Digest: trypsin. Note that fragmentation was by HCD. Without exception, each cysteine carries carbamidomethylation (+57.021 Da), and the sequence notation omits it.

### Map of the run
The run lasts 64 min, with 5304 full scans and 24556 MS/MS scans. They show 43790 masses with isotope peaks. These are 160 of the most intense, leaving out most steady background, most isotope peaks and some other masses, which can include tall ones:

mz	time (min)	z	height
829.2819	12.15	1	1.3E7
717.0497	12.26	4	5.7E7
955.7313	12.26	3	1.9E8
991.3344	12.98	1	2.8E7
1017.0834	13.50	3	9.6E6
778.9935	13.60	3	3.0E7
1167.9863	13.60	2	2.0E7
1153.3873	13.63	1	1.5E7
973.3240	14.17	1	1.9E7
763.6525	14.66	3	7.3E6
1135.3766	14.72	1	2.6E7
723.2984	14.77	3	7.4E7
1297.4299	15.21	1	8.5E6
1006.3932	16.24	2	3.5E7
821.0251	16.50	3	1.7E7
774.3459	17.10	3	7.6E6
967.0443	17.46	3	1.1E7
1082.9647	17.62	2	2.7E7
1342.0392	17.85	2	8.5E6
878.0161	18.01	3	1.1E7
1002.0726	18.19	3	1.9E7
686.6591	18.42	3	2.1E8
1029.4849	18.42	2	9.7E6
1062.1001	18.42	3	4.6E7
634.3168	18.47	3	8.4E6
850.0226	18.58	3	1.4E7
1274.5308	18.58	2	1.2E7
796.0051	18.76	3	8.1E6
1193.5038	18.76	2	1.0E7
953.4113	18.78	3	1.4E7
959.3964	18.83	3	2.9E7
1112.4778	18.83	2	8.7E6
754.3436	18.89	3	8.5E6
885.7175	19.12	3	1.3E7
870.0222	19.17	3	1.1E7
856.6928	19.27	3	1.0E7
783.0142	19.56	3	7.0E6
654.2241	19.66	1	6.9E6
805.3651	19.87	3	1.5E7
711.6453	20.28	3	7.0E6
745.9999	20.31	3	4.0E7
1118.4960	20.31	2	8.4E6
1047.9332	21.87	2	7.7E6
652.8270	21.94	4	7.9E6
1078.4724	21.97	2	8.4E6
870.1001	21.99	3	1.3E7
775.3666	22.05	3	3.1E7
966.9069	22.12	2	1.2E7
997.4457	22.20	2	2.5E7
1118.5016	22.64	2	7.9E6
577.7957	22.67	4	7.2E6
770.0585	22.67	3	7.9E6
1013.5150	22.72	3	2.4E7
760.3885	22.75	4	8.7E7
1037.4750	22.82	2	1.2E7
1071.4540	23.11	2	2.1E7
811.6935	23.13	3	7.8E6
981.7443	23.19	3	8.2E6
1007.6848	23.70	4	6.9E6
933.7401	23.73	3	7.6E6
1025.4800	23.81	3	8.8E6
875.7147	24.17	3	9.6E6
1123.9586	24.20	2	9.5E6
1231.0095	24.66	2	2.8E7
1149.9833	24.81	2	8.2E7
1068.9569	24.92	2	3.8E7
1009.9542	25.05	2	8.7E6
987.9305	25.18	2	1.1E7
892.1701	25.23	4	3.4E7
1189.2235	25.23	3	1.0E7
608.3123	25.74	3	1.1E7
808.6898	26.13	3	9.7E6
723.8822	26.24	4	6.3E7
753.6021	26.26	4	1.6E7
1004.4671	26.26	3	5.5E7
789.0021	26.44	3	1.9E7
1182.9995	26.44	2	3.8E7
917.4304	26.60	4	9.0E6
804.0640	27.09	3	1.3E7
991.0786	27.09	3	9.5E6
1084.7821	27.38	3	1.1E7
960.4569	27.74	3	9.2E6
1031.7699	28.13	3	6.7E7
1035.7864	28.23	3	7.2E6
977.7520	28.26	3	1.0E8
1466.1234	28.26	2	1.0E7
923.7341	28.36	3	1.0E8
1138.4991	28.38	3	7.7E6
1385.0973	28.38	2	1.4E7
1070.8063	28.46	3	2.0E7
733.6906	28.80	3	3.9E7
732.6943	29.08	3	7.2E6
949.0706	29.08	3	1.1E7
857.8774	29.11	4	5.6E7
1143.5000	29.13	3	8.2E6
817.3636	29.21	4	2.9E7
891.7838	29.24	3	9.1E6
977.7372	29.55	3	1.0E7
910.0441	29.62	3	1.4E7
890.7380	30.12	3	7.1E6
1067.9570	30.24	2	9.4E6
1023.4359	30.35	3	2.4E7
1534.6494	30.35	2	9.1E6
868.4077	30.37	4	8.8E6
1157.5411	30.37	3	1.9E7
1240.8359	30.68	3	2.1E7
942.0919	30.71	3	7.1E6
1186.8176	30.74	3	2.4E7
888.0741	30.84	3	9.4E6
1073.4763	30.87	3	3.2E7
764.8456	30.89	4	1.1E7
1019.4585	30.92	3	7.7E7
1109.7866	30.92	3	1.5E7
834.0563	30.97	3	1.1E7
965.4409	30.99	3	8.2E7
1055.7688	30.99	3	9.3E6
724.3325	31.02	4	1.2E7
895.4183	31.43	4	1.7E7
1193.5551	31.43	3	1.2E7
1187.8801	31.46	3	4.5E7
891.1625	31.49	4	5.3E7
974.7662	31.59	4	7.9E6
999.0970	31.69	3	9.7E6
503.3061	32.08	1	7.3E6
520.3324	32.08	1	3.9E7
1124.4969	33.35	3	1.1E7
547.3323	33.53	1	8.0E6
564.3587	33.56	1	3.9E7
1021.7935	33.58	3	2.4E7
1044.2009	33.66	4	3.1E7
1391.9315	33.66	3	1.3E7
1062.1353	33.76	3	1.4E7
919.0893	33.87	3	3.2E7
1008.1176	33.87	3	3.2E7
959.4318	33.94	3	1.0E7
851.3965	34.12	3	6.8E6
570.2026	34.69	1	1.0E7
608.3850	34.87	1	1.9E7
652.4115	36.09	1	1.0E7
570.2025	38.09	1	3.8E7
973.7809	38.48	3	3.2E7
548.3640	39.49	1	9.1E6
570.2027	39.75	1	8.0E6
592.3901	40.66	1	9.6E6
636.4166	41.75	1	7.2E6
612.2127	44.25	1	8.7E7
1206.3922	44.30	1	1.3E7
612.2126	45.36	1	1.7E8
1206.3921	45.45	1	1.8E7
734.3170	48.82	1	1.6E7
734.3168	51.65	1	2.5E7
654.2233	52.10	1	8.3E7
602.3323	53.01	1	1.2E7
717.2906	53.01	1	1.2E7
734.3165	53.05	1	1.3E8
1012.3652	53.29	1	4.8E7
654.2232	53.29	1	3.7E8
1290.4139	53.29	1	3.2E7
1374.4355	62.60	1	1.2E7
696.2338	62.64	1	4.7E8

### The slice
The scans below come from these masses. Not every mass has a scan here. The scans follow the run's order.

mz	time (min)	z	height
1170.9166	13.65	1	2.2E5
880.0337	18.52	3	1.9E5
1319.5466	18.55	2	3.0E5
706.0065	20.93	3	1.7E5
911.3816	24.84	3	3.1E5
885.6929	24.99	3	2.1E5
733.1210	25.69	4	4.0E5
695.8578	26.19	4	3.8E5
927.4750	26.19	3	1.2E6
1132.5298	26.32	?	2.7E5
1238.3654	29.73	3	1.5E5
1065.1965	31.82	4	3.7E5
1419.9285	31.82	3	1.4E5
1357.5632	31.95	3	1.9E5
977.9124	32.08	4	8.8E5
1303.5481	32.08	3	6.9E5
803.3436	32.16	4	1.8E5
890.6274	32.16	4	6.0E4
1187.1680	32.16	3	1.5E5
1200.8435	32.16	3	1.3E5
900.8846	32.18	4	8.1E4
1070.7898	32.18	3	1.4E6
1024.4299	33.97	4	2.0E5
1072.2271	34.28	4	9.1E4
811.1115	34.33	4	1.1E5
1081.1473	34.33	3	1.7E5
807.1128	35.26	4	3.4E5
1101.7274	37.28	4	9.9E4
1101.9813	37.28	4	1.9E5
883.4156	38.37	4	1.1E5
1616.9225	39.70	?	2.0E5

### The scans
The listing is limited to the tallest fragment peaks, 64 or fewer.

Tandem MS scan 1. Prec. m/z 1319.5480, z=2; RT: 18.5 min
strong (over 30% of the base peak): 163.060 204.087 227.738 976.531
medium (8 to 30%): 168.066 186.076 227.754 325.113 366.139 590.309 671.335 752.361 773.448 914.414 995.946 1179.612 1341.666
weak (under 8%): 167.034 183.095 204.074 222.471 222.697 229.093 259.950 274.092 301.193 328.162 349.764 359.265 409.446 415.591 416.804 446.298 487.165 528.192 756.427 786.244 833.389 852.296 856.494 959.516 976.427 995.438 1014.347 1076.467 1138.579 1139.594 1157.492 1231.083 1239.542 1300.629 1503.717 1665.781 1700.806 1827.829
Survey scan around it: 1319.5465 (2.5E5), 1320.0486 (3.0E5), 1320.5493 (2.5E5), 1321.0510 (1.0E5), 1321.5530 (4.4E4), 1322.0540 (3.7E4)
Potential peptides:
* NN[+1864.6342]VSLVK (90%)
Fragment assignments: 168.066 [HexNAc-2H2O oxonium], 186.076 [HexNAc-H2O oxonium], 204.087 [HexNAc oxonium], 229.093 [b2], 328.162 [b3], 359.265 [y3], 366.139 [HexHexNAc oxonium], 446.298 [y4], 528.192 [Hex2HexNAc oxonium], 590.309 [Y2 2+], 671.335 [Y3 2+], 752.361 [Y4 2+], 773.448 [Y0], 833.389 [Y5 2+], 976.531 [Y1], 1179.612 [Y2], 1341.666 [Y3], 1503.717 [Y4], 1665.781 [Y5]

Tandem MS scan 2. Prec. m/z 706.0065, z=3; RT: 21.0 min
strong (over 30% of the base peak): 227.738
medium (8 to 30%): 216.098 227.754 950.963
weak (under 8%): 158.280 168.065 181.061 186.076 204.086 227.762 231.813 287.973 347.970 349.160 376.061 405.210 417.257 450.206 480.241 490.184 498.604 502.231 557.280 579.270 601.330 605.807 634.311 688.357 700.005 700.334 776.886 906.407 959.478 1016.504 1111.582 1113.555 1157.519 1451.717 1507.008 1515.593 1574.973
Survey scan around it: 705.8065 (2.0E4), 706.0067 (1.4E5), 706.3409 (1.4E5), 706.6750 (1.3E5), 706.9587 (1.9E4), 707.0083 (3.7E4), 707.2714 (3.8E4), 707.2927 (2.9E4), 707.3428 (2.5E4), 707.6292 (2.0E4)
Potential peptides:
* SQPNHTPSGPPGPSSSPVSNGK (99%)
Fragment assignments: 216.098 [b2], 349.160 [PNH internal], 405.210 [y4], 450.206 [PNHT internal], 480.241 [y10 2+], 502.231 [b10 2+], 557.280 [y12 2+], 579.270 [b12 2+], 601.330 [y6], 605.807 [y13 2+], 634.311 [y14 2+], 688.357 [y7], 700.005 [p-H2O 3+], 700.334 [p-NH3 3+], 776.886 [y17 2+], 906.407 [b9], 950.963 [y20 2+], 959.478 [y10], 1016.504 [y11], 1113.555 [y12], 1157.519 [b12], 1451.717 [y16]

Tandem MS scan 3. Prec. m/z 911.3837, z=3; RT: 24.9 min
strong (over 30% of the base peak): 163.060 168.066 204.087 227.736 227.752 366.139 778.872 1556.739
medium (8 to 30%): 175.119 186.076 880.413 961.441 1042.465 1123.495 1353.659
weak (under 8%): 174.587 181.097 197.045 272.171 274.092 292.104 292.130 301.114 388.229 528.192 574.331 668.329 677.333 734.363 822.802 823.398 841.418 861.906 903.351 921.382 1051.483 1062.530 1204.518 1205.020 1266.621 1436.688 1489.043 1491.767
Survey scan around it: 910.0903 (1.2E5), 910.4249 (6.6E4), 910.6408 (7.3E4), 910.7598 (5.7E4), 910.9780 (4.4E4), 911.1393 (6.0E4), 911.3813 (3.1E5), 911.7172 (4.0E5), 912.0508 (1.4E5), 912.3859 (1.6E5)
Potential peptides:
* YQTLNCSVNVR carrying about 1378 Da of N-glycan of unsettled composition (90%)
Fragment assignments: 168.066 [HexNAc-2H2O oxonium], 175.119 [y1], 186.076 [HexNAc-H2O oxonium], 204.087 [HexNAc oxonium], 292.130 [b2], 366.139 [HexHexNAc oxonium], 388.229 [y3], 528.192 [Hex2HexNAc oxonium], 574.331 [y5], 677.333 [Y0 2+], 734.363 [y6], 778.872 [Y1 2+], 880.413 [Y2 2+], 961.441 [Y3 2+], 1042.465 [Y4 2+], 1062.530 [y9], 1123.495 [Y5 2+], 1353.659 [Y0], 1556.739 [Y1]

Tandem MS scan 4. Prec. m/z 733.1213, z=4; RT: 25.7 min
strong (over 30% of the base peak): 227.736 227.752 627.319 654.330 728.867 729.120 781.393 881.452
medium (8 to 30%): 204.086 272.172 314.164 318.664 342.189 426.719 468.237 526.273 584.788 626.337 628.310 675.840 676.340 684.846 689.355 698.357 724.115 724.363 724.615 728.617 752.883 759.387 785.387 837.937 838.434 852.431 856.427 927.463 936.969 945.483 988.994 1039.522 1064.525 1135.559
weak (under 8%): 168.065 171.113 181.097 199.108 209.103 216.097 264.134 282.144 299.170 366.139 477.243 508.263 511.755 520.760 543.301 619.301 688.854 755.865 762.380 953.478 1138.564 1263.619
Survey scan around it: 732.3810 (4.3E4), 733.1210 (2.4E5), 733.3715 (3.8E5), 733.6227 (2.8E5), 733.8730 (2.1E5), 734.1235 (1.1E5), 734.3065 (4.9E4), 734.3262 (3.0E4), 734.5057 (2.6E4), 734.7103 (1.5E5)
Potential peptides:
* GRQPSQPTTSQSLGQLQAHAASAPGSNPR (99%)
Fragment assignments: 171.113 [LG internal], 181.097 [PT-H2O internal], 199.108 [PT internal], 209.103 [AH internal], 216.097 [SQ internal], 272.172 [y2], 299.170 [LGQ internal], 314.164 [y6 2+], 318.664 [b6-H2O 2+], 342.189 [b3], 426.719 [b8 2+], 468.237 [b9-H2O 2+], 477.243 [b9 2+], 508.263 [b5-H2O], 511.755 [b10-H2O 2+], 520.760 [b10 2+], 526.273 [b5], 584.788 [b11 2+], 619.301 [b12-H2O 2+], 626.337 [a6], 627.319 [y6], 628.310 [b12 2+], 654.330 [b6], 675.840 [b13-H2O 2+], 676.340 [b13-H2O 2+ isotope], 684.846 [b13 2+], 688.854 [y14 2+], 689.355 [y14 2+ isotope], 698.357 [y7], 728.617 [p-H2O 4+], 728.867 [p-NH3 4+], 729.120 [p-NH3 4+ isotope], 752.883 [y15 2+], 759.387 [y23 3+], 781.393 [y16 2+], 785.387 [y8], 837.937 [y17 2+], 838.434 [y17 2+ isotope], 852.431 [b8], 856.427 [y9], 881.452 [y18 2+], 927.463 [y10], 936.969 [y19-NH3 2+], 945.483 [y19 2+], 953.478 [b9], 988.994 [y20 2+], 1039.522 [y21 2+], 1064.525 [y11], 1135.559 [y12], 1138.564 [y23 2+], 1263.619 [y13]

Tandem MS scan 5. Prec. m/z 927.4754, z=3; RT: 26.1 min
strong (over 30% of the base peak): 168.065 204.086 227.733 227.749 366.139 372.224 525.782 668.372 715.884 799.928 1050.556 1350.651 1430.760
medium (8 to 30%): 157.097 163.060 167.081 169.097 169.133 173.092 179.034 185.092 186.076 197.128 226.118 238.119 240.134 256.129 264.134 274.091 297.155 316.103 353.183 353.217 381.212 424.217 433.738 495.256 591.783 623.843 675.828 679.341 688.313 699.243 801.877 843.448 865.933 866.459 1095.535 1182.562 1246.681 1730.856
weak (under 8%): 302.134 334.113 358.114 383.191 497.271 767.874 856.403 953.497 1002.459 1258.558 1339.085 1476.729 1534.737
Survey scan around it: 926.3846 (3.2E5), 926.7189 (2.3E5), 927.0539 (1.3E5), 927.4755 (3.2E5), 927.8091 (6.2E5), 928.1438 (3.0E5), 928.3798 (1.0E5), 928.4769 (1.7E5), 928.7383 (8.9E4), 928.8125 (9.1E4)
Potential peptides:
* TAEEKEPAAPASPAPSPVPSPTPAQPQK (90%)
Fragment assignments: 157.097 [SP-CO internal], 167.081 [SP-H2O internal], 169.097 [PA internal], 169.133 [PV-CO internal], 173.092 [b2], 185.092 [SP internal], 197.128 [PV internal], 226.118 [QP internal], 238.119 [PAS-H2O internal], 240.134 [PAA internal], 256.129 [PAS internal], 297.155 [PAQ internal], 302.134 [b3], 353.183 [PASP internal], 372.224 [y3], 381.212 [PSPV internal], 383.191 [PSPT internal], 424.217 [PASPA internal], 433.738 [y8 2+], 495.256 [PTPAQ internal], 525.782 [y10 2+], 591.783 [b12 2+], 623.843 [y12 2+], 668.372 [y6], 675.828 [b14 2+], 688.313 [b6], 715.884 [y14 2+], 767.874 [b16 2+], 799.928 [y16 2+], 843.448 [y17 2+], 856.403 [b8], 865.933 [b18 2+], 953.497 [y9], 1050.556 [y10], 1095.535 [b11], 1182.562 [b12], 1246.681 [y12], 1350.651 [b14], 1430.760 [y14], 1534.737 [b16], 1730.856 [b18]

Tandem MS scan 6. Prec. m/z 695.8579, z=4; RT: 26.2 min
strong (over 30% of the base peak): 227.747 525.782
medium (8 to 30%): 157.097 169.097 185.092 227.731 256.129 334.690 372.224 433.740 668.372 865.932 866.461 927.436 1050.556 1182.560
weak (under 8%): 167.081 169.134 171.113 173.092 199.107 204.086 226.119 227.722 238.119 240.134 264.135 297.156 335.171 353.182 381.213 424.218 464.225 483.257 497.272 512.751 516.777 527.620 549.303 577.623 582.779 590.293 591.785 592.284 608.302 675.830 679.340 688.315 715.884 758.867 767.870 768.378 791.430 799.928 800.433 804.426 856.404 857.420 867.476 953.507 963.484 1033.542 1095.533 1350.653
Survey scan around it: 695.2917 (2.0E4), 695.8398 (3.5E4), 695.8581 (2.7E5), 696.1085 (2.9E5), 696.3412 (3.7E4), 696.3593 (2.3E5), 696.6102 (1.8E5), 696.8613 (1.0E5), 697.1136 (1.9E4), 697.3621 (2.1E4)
The same neutral mass as scan 5, at another charge and at about the same time. Shared peaks include that scan's y3, y6, y8 2+, y9, y10, y10 2+, y14 2+ and y16 2+.
Potential peptides:
* TAEEKEPAAPASPAPSPVPSPTPAQPQK (99%)
Fragment assignments: 157.097 [SP-CO internal], 167.081 [SP-H2O internal], 169.097 [PA internal], 171.113 [PT-CO internal], 173.092 [b2], 185.092 [SP internal], 199.107 [PT internal], 226.119 [QP internal], 238.119 [PAS-H2O internal], 240.134 [PAA internal], 256.129 [PAS internal], 297.156 [PAQ internal], 334.690 [y6 2+], 353.182 [PASP internal], 372.224 [y3], 381.213 [PSPV internal], 424.218 [PASPA internal], 433.740 [y8 2+], 464.225 [b9 2+], 483.257 [y4-NH3], 512.751 [b10 2+], 516.777 [y10-H2O 2+], 525.782 [y10 2+], 549.303 [PAPSPV internal], 582.779 [b12-H2O 2+], 591.785 [b12 2+], 592.284 [b12 2+ isotope], 668.372 [y6], 675.830 [b14 2+], 688.315 [b6], 715.884 [y14 2+], 758.867 [b16-H2O 2+], 767.870 [b16 2+], 768.378 [b16 2+ isotope], 799.928 [y16 2+], 800.433 [y16 2+ isotope], 856.404 [b8], 857.420 [b18-NH3 2+], 865.932 [b18 2+], 927.436 [b9], 953.507 [y9], 1050.556 [y10], 1095.533 [b11], 1182.560 [b12], 1350.653 [b14]

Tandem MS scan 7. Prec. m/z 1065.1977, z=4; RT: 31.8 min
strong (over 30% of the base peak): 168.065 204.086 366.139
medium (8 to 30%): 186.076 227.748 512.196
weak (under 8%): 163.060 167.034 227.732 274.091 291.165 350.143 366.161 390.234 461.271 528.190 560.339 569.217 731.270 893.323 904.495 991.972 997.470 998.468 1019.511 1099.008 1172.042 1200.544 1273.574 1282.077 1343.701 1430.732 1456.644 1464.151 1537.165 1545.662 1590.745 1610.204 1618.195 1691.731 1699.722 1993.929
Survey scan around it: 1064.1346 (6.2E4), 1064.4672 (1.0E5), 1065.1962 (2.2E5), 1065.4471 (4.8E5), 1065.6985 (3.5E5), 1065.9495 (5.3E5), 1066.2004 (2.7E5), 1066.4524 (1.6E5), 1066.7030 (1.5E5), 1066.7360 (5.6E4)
Potential peptides:
* TNSTCSPNLDACLVAVSGK, glycosylated (about 2264 Da of glycan, composition uncertain) (90%)
Fragment assignments: 168.065 [HexNAc-2H2O oxonium], 186.076 [HexNAc-H2O oxonium], 204.086 [HexNAc oxonium], 291.165 [y3], 366.139 [HexHexNAc oxonium], 390.234 [y4], 461.271 [y5], 512.196 [HexHexNAcFuc oxonium], 528.190 [Hex2HexNAc oxonium], 560.339 [y6], 731.270 [b7-NH3], 904.495 [y9], 997.470 [Y0 2+], 1019.511 [y10], 1099.008 [Y1 2+], 1172.042 [Y1+Fuc 2+], 1200.544 [Y2 2+], 1273.574 [Y2+Fuc 2+], 1343.701 [y13], 1430.732 [y14], 1590.745 [y15], 1993.929 [Y0]

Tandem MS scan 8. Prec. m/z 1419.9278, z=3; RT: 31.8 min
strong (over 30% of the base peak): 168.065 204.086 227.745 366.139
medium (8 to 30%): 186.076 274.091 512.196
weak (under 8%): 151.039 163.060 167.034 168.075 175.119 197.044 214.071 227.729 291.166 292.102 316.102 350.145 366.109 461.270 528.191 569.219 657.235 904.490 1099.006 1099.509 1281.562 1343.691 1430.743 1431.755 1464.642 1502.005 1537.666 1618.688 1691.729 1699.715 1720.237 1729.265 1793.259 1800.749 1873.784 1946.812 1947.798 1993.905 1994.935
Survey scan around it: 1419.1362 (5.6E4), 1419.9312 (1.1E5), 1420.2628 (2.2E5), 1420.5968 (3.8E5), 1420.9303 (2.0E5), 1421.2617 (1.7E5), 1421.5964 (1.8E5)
Potential peptides:
* TN[+2262.8143]STCSPNLDACLVAVSGK as its M+1 isotope (90%)
Fragment assignments: 168.065 [HexNAc-2H2O oxonium], 186.076 [HexNAc-H2O oxonium], 204.086 [HexNAc oxonium], 274.091 [NeuAc-H2O oxonium], 291.166 [y3], 292.102 [NeuAc oxonium], 366.139 [HexHexNAc oxonium], 461.270 [y5], 512.196 [HexHexNAcFuc oxonium], 528.191 [Hex2HexNAc oxonium], 657.235 [HexHexNAcNeuAc oxonium], 904.490 [y9], 1099.006 [Y1 2+], 1099.509 [Y1 2+ isotope], 1281.562 [Y3 2+], 1343.691 [y13]

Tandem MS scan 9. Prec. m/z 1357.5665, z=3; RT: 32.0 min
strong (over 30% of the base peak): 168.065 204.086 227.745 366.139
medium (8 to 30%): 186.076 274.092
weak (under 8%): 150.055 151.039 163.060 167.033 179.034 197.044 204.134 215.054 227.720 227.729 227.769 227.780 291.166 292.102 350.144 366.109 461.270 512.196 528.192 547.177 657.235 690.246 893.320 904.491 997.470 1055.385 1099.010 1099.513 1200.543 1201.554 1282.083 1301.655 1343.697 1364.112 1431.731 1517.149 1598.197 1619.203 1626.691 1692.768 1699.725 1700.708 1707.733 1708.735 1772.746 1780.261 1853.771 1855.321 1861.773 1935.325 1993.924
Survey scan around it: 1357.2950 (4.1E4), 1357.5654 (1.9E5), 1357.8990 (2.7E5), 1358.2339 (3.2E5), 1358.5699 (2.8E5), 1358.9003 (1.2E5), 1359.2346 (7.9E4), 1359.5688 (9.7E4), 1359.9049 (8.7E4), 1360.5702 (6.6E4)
Potential peptides:
* TNSTCSPNLDACLVAVSGK with an N-glycan of about 2077 Da, composition not settled (90%)
Fragment assignments: 168.065 [HexNAc-2H2O oxonium], 186.076 [HexNAc-H2O oxonium], 204.086 [HexNAc oxonium], 204.134 [y2], 291.166 [y3], 366.139 [HexHexNAc oxonium], 461.270 [y5], 512.196 [HexHexNAcFuc oxonium], 528.192 [Hex2HexNAc oxonium], 547.177 [b5-NH3], 904.491 [y9], 997.470 [Y0 2+], 1099.010 [Y1 2+], 1099.513 [Y1 2+ isotope], 1200.543 [Y2 2+], 1343.697 [y13], 1993.924 [Y0]

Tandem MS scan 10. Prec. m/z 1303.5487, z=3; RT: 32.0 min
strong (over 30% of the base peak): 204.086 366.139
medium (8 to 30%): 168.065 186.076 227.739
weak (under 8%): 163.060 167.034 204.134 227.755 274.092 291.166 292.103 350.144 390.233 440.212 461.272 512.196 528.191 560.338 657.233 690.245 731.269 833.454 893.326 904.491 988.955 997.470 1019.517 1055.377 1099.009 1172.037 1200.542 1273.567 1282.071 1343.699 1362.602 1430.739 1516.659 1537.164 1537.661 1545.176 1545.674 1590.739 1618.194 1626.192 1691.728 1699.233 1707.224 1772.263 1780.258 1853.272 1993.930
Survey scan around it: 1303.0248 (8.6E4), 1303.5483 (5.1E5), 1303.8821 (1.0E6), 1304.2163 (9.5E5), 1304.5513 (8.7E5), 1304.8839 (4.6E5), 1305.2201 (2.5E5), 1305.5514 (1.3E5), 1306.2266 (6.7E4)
Potential peptides:
* TNSTCSPNLDACLVAVSGK, glycosylated (about 1915 Da of glycan, composition uncertain) (90%)
Fragment assignments: 168.065 [HexNAc-2H2O oxonium], 186.076 [HexNAc-H2O oxonium], 204.086 [HexNAc oxonium], 204.134 [y2], 291.166 [y3], 366.139 [HexHexNAc oxonium], 390.233 [y4], 440.212 [PNLD internal], 461.272 [y5], 512.196 [HexHexNAcFuc oxonium], 528.191 [Hex2HexNAc oxonium], 560.338 [y6], 731.269 [b7-NH3], 833.454 [y8], 904.491 [y9], 997.470 [Y0 2+], 1019.517 [y10], 1099.009 [Y1 2+], 1172.037 [Y1+Fuc 2+], 1200.542 [Y2 2+], 1273.567 [Y2+Fuc 2+], 1343.699 [y13], 1362.602 [Y4 2+], 1430.739 [y14], 1993.930 [Y0]

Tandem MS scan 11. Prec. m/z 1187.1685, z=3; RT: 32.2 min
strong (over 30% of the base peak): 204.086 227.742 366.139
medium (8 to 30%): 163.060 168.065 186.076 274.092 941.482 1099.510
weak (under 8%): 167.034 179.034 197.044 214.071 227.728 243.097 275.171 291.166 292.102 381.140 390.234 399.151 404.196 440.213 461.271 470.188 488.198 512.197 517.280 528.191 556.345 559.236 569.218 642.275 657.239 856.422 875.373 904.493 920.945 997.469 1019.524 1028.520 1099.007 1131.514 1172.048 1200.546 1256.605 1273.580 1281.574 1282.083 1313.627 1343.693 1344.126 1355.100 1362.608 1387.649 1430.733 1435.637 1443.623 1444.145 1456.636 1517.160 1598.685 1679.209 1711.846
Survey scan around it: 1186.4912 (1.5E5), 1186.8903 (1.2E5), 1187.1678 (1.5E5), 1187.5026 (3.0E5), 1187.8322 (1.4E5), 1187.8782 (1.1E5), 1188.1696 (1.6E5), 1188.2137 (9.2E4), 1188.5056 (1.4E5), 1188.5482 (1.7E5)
Potential peptides:
* TNSTCSPNLDACLVAVSGK carrying about 1566 Da of N-glycan of unsettled composition (90%)
Fragment assignments: 168.065 [HexNAc-2H2O oxonium], 186.076 [HexNAc-H2O oxonium], 204.086 [HexNAc oxonium], 291.166 [y3], 366.139 [HexHexNAc oxonium], 390.234 [y4], 440.213 [PNLD internal], 461.271 [y5], 512.197 [HexHexNAcFuc oxonium], 528.191 [Hex2HexNAc oxonium], 904.493 [y9], 997.469 [Y0 2+], 1019.524 [y10], 1099.007 [Y1 2+], 1099.510 [Y1 2+ isotope], 1172.048 [Y1+Fuc 2+], 1200.546 [Y2 2+], 1273.580 [Y2+Fuc 2+], 1281.574 [Y3 2+], 1282.083 [Y3 2+ isotope], 1343.693 [y13], 1362.608 [Y4 2+], 1430.733 [y14], 1443.623 [Y5 2+]

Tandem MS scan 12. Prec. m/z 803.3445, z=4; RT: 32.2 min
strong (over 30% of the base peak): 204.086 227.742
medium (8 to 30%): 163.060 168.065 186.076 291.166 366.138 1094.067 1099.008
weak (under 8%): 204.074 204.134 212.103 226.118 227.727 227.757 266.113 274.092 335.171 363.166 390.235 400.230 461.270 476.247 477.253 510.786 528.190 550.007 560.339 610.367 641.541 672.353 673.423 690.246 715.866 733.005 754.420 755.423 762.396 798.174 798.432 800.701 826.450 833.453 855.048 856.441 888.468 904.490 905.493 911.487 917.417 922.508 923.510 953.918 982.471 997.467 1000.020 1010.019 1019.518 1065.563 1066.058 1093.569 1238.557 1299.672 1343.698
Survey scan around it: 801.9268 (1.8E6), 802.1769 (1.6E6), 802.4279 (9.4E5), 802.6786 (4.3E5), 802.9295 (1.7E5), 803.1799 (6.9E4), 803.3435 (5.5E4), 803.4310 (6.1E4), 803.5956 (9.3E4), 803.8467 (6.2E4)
Potential peptides:
* TN[+1216.4229]STCSPNLDACLVAVSGK (90%)
Fragment assignments: 168.065 [HexNAc-2H2O oxonium], 186.076 [HexNAc-H2O oxonium], 204.086 [HexNAc oxonium], 204.134 [y2], 212.103 [PN internal], 291.166 [y3], 366.138 [HexHexNAc oxonium], 390.235 [y4], 461.270 [y5], 528.190 [Hex2HexNAc oxonium], 550.007 [Y1 4+], 560.339 [y6], 672.353 [y13 2+], 673.423 [y7], 715.866 [y14 2+], 733.005 [Y1 3+], 800.701 [Y2 3+], 833.453 [y8], 904.490 [y9], 905.493 [y9 isotope], 997.467 [Y0 2+], 1019.518 [y10], 1099.008 [Y1 2+], 1343.698 [y13]

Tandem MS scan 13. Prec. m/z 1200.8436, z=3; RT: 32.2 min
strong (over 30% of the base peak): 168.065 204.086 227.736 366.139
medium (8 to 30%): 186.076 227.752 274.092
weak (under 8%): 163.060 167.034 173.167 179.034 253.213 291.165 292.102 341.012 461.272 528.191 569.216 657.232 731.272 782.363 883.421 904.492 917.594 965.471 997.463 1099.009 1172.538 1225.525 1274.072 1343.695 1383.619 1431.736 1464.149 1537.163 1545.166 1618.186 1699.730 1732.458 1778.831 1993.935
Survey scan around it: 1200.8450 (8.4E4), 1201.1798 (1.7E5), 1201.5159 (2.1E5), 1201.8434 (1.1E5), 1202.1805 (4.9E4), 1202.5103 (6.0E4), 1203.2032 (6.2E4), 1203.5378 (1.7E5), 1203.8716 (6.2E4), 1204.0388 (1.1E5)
Potential peptides:
* TNSTCSPNLDACLVAVSGK, glycosylated (about 1607 Da of glycan, composition uncertain) (90%)
Fragment assignments: 168.065 [HexNAc-2H2O oxonium], 186.076 [HexNAc-H2O oxonium], 204.086 [HexNAc oxonium], 291.165 [y3], 366.139 [HexHexNAc oxonium], 461.272 [y5], 528.191 [Hex2HexNAc oxonium], 731.272 [b7-NH3], 904.492 [y9], 997.463 [Y0 2+], 1099.009 [Y1 2+], 1343.695 [y13], 1778.831 [y17], 1993.935 [Y0]

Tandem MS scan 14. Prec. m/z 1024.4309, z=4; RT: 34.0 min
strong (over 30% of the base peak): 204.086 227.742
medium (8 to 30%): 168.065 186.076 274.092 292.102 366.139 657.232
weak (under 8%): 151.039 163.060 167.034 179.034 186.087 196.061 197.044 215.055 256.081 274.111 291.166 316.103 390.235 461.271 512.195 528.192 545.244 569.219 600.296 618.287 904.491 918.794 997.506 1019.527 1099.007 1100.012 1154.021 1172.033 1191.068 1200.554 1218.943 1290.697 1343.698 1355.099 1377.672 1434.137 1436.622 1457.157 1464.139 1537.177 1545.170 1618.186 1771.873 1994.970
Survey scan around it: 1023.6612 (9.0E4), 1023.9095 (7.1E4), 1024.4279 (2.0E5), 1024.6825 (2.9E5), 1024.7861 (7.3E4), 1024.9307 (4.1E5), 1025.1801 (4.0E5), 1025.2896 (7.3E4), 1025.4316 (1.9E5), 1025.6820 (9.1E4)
Potential peptides:
* TN[+2100.7615]STCSPNLDACLVAVSGK (90%)
Fragment assignments: 168.065 [HexNAc-2H2O oxonium], 186.076 [HexNAc-H2O oxonium], 204.086 [HexNAc oxonium], 274.092 [NeuAc-H2O oxonium], 291.166 [y3], 292.102 [NeuAc oxonium], 366.139 [HexHexNAc oxonium], 390.235 [y4], 461.271 [y5], 512.195 [HexHexNAcFuc oxonium], 528.192 [Hex2HexNAc oxonium], 657.232 [HexHexNAcNeuAc oxonium], 904.491 [y9], 1019.527 [y10], 1099.007 [Y1 2+], 1172.033 [Y1+Fuc 2+], 1200.554 [Y2 2+], 1343.698 [y13]

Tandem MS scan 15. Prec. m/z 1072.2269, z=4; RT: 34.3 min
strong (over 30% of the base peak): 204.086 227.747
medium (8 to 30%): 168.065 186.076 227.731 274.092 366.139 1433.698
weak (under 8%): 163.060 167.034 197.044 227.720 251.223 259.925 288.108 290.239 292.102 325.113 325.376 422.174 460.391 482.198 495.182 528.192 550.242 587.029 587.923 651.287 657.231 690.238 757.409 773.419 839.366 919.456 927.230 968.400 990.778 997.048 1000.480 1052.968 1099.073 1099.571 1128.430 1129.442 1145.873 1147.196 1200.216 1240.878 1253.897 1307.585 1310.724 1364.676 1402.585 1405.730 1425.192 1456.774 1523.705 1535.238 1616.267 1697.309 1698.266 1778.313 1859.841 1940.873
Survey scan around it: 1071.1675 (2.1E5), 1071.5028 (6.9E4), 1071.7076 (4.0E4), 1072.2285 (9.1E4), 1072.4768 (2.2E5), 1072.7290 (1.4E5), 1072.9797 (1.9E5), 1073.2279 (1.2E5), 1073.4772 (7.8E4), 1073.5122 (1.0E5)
Potential peptides:
* WLNRPQNISILTVCESTTGACSR with an N-glycan of about 1623 Da, composition not settled (90%)
Fragment assignments: 168.065 [HexNAc-2H2O oxonium], 186.076 [HexNAc-H2O oxonium], 204.086 [HexNAc oxonium], 366.139 [HexHexNAc oxonium], 422.174 [y3], 528.192 [Hex2HexNAc oxonium], 550.242 [y5], 651.287 [y6], 839.366 [y8], 968.400 [y9], 1128.430 [y10], 1129.442 [y10 isotope], 1433.698 [Y1 2+], 1535.238 [Y2 2+], 1616.267 [Y3 2+], 1697.309 [Y4 2+], 1778.313 [Y5 2+]

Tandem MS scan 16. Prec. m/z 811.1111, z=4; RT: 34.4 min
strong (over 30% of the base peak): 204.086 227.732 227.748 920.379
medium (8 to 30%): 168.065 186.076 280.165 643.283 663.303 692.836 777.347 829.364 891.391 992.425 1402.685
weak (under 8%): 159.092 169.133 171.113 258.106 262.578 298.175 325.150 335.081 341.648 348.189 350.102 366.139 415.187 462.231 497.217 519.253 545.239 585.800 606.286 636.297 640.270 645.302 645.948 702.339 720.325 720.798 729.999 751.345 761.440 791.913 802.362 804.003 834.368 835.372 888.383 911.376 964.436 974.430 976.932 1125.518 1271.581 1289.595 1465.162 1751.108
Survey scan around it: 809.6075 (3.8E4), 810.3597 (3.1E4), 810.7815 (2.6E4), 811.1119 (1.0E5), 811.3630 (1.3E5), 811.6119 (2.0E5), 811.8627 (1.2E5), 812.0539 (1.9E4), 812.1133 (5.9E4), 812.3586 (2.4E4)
Potential peptides:
* HFTEQWYPVTLPTGSGGSGGM[+15.9949]GSGGGGGSGGGSGGK (90%)
Fragment assignments: 159.092 [W immonium], 258.106 [EQ internal], 280.165 [PVT-H2O internal], 298.175 [PVT internal], 348.189 [y4], 415.187 [b6 2+], 462.231 [y6], 497.217 [b4-H2O], 519.253 [y7], 545.239 [b8 2+], 606.286 [y8], 636.297 [b10-H2O 2+], 643.283 [b5], 645.302 [b10 2+], 663.303 [y9], 692.836 [b11-H2O 2+], 720.325 [y10], 720.798 [y20 2+], 777.347 [y11], 829.364 [b6], 834.368 [y12], 835.372 [y12 isotope], 888.383 [y25-CH4SO 2+], 891.391 [y13], 911.376 [y25-H2O 2+], 920.379 [y25 2+], 964.436 [b18-H2O 2+], 974.430 [b7-H2O], 976.932 [y26 2+], 992.425 [b7], 1125.518 [y29 2+], 1271.581 [b10-H2O], 1289.595 [b10], 1402.685 [b11]

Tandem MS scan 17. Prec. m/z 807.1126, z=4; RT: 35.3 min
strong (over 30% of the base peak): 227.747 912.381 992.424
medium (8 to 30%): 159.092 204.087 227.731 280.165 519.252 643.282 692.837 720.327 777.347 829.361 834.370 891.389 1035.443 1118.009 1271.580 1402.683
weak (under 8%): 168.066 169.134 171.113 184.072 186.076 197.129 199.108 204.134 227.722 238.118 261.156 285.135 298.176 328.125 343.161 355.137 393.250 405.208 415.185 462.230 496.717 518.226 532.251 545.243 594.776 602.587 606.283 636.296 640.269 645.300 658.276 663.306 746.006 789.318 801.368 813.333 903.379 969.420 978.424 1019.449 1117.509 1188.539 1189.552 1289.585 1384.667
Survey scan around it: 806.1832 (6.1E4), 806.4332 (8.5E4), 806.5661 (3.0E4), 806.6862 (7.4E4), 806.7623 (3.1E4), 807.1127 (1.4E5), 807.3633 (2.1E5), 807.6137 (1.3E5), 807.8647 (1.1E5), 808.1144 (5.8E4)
Relative to scan 16, the neutral mass is about 15.99 Da lighter. Shared peaks include scan 16's y6, y7, y8, y9, y10, y11, y12 and y13. Moved by the same mass, divided by the ion's charge: that scan's y25 2+ to 912.381, y29 2+ to 1117.509.
Potential peptides:
* HFTEQWYPVTLPTGSGGSGGMGSGGGGGSGGGSGGK (99%)
Fragment assignments: 159.092 [W immonium], 169.134 [PV-CO internal], 171.113 [PT-CO internal], 197.129 [PV internal], 199.108 [PT internal], 204.134 [y2], 261.156 [y3], 280.165 [PVT-H2O internal], 285.135 [b2], 298.176 [PVT internal], 343.161 [PTGS internal], 405.208 [y5], 415.185 [b6 2+], 462.230 [y6], 496.717 [b7 2+], 518.226 [y15 2+], 519.252 [y7], 545.243 [b8 2+], 594.776 [b9 2+], 606.283 [y8], 636.296 [b10-H2O 2+], 643.282 [b5], 645.300 [b10 2+], 663.306 [y9], 692.837 [b11-H2O 2+], 720.327 [y10], 777.347 [y11], 801.368 [a6], 813.333 [y23 2+], 829.361 [b6], 834.370 [y12], 891.389 [y13], 903.379 [y25-H2O 2+], 912.381 [y25 2+], 978.424 [y14], 992.424 [b7], 1019.449 [y27 2+], 1035.443 [y15], 1117.509 [y29 2+], 1118.009 [y29 2+ isotope], 1188.539 [b9], 1189.552 [b9 isotope], 1271.580 [b10-H2O], 1289.585 [b10], 1384.667 [b11-H2O], 1402.683 [b11]

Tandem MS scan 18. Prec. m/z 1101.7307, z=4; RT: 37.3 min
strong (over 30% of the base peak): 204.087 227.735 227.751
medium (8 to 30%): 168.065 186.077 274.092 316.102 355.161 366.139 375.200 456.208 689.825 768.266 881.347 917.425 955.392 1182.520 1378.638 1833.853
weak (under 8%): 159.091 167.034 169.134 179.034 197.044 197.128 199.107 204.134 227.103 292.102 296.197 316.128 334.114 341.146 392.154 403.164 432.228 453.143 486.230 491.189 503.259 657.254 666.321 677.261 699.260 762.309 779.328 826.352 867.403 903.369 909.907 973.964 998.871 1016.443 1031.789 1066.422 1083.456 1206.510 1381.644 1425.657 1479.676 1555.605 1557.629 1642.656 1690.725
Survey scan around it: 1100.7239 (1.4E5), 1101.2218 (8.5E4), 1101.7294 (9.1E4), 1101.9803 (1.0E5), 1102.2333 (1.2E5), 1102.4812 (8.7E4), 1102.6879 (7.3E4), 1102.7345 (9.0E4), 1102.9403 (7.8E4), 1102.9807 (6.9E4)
Potential peptides:
* WEYCEIPSCGSSVSPDQSDSSVLPEQTPVVQECYQGNGK (90%)
Fragment assignments: 159.091 [W immonium], 204.134 [y2], 296.197 [PVV internal], 316.128 [b2], 341.146 [PDQ internal], 355.161 [PEQ internal], 375.200 [y4], 403.164 [CEI internal], 453.143 [EYC internal], 456.208 [PEQT internal], 486.230 [y5-NH3], 503.259 [y5], 666.321 [y6], 689.825 [y12 2+], 768.266 [b5], 826.352 [y7], 881.347 [b6], 917.425 [y16 2+], 955.392 [y8], 973.964 [y17 2+], 1066.422 [y9-NH3], 1083.456 [y9], 1182.520 [y10], 1378.638 [y12], 1381.644 [y25 2+], 1479.676 [y13], 1555.605 [b13], 1642.656 [b14], 1833.853 [y16]

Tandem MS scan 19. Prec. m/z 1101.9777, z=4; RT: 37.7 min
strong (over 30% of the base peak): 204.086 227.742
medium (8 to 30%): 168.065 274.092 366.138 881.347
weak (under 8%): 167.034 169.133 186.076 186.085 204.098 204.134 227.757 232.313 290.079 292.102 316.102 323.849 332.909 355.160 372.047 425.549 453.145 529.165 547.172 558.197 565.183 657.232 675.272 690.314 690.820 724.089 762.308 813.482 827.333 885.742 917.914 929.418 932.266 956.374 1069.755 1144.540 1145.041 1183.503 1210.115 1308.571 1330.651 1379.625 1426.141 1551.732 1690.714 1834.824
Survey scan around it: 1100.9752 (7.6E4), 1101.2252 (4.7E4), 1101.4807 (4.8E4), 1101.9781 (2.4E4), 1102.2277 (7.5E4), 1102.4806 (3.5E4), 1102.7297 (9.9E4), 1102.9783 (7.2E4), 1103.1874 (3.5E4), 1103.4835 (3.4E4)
Against scan 18, this peptide measures about 0.99 Da heavier. The peaks in common include that scan's b6 and y2. Shifted by that mass, divided by the ion's charge: scan 18's y7 to 827.333, y8 to 956.374, y10 to 1183.503, y12 to 1379.625, y12 2+ to 690.314.
Potential peptides:
* WEYCEIPSCGSSVSPDQSDSSVLPEQTPVVQECYQGN[+0.9840]GK (60%)
Fragment assignments: 204.134 [y2], 690.314 [y12 2+], 690.820 [y12 2+ isotope], 827.333 [y7], 881.347 [b6], 917.914 [y16 2+], 956.374 [y8], 1183.503 [y10], 1379.625 [y12], 1834.824 [y16]

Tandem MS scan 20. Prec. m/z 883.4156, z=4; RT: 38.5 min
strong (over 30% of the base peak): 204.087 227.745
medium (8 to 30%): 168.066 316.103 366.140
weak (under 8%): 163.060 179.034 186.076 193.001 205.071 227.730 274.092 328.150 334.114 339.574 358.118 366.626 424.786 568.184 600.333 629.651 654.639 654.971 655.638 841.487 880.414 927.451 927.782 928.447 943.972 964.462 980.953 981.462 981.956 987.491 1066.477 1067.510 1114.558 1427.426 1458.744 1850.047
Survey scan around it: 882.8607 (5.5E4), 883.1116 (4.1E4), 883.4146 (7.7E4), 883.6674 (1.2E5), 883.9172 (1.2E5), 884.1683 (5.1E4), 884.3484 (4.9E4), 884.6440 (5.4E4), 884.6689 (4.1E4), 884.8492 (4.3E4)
Potential peptides:
* SGSEYNLPAFMSLCSPTETPSGSSTTPSSGRPLK (60%)
Fragment assignments: 600.333 [y12-H2O 2+], 629.651 [y19 3+], 841.487 [y8], 927.451 [y27 3+], 927.782 [y27 3+ isotope], 943.972 [y19 2+], 987.491 [y20 2+], 1066.477 [b10], 1067.510 [y21 2+], 1458.744 [y15]

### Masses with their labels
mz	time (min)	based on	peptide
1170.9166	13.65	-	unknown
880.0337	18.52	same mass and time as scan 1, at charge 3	NN[+1864.6342]VSLVK
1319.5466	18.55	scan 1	NN[+1864.6342]VSLVK
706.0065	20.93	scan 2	SQPNHTPSGPPGPSSSPVSNGK
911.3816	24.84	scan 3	YQTLNCSVNVR, glycosylated (about 1378 Da of glycan, composition uncertain)
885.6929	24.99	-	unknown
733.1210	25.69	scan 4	GRQPSQPTTSQSLGQLQAHAASAPGSNPR
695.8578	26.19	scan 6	TAEEKEPAAPASPAPSPVPSPTPAQPQK
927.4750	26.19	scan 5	TAEEKEPAAPASPAPSPVPSPTPAQPQK
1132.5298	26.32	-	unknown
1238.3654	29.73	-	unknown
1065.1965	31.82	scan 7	TNSTCSPNLDACLVAVSGK, glycosylated (about 2264 Da of glycan, composition uncertain)
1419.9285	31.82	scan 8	TN[+2262.8143]STCSPNLDACLVAVSGK as its M+1 isotope
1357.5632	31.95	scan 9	TNSTCSPNLDACLVAVSGK with an N-glycan of about 2077 Da, composition not settled
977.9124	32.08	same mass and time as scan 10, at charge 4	TNSTCSPNLDACLVAVSGK, glycosylated (about 1915 Da of glycan, composition uncertain)
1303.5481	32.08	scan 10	TNSTCSPNLDACLVAVSGK, glycosylated (about 1915 Da of glycan, composition uncertain)
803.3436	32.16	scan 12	TN[+1216.4229]STCSPNLDACLVAVSGK
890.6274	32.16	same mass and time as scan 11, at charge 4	TNSTCSPNLDACLVAVSGK plus an N-glycan near 1566 Da; its composition is open
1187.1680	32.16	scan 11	TNSTCSPNLDACLVAVSGK with an N-glycan of about 1566 Da, composition not settled
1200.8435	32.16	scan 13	TNSTCSPNLDACLVAVSGK carrying about 1607 Da of N-glycan of unsettled composition
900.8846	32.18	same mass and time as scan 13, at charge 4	TNSTCSPNLDACLVAVSGK carrying about 1607 Da of N-glycan of unsettled composition
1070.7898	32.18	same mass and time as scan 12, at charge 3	TN[+1216.4229]STCSPNLDACLVAVSGK
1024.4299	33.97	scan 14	TN[+2100.7615]STCSPNLDACLVAVSGK
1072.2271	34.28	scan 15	WLNRPQNISILTVCESTTGACSR, glycosylated (about 1623 Da of glycan, composition uncertain)
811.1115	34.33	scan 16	HFTEQWYPVTLPTGSGGSGGM[+15.9949]GSGGGGGSGGGSGGK
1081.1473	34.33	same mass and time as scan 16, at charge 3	HFTEQWYPVTLPTGSGGSGGM[+15.9949]GSGGGGGSGGGSGGK
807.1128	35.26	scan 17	HFTEQWYPVTLPTGSGGSGGMGSGGGGGSGGGSGGK
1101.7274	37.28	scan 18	WEYCEIPSCGSSVSPDQSDSSVLPEQTPVVQECYQGNGK
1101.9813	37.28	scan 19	WEYCEIPSCGSSVSPDQSDSSVLPEQTPVVQECYQGN[+0.9840]GK (uncertain)
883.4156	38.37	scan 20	SGSEYNLPAFMSLCSPTETPSGSSTTPSSGRPLK (uncertain)
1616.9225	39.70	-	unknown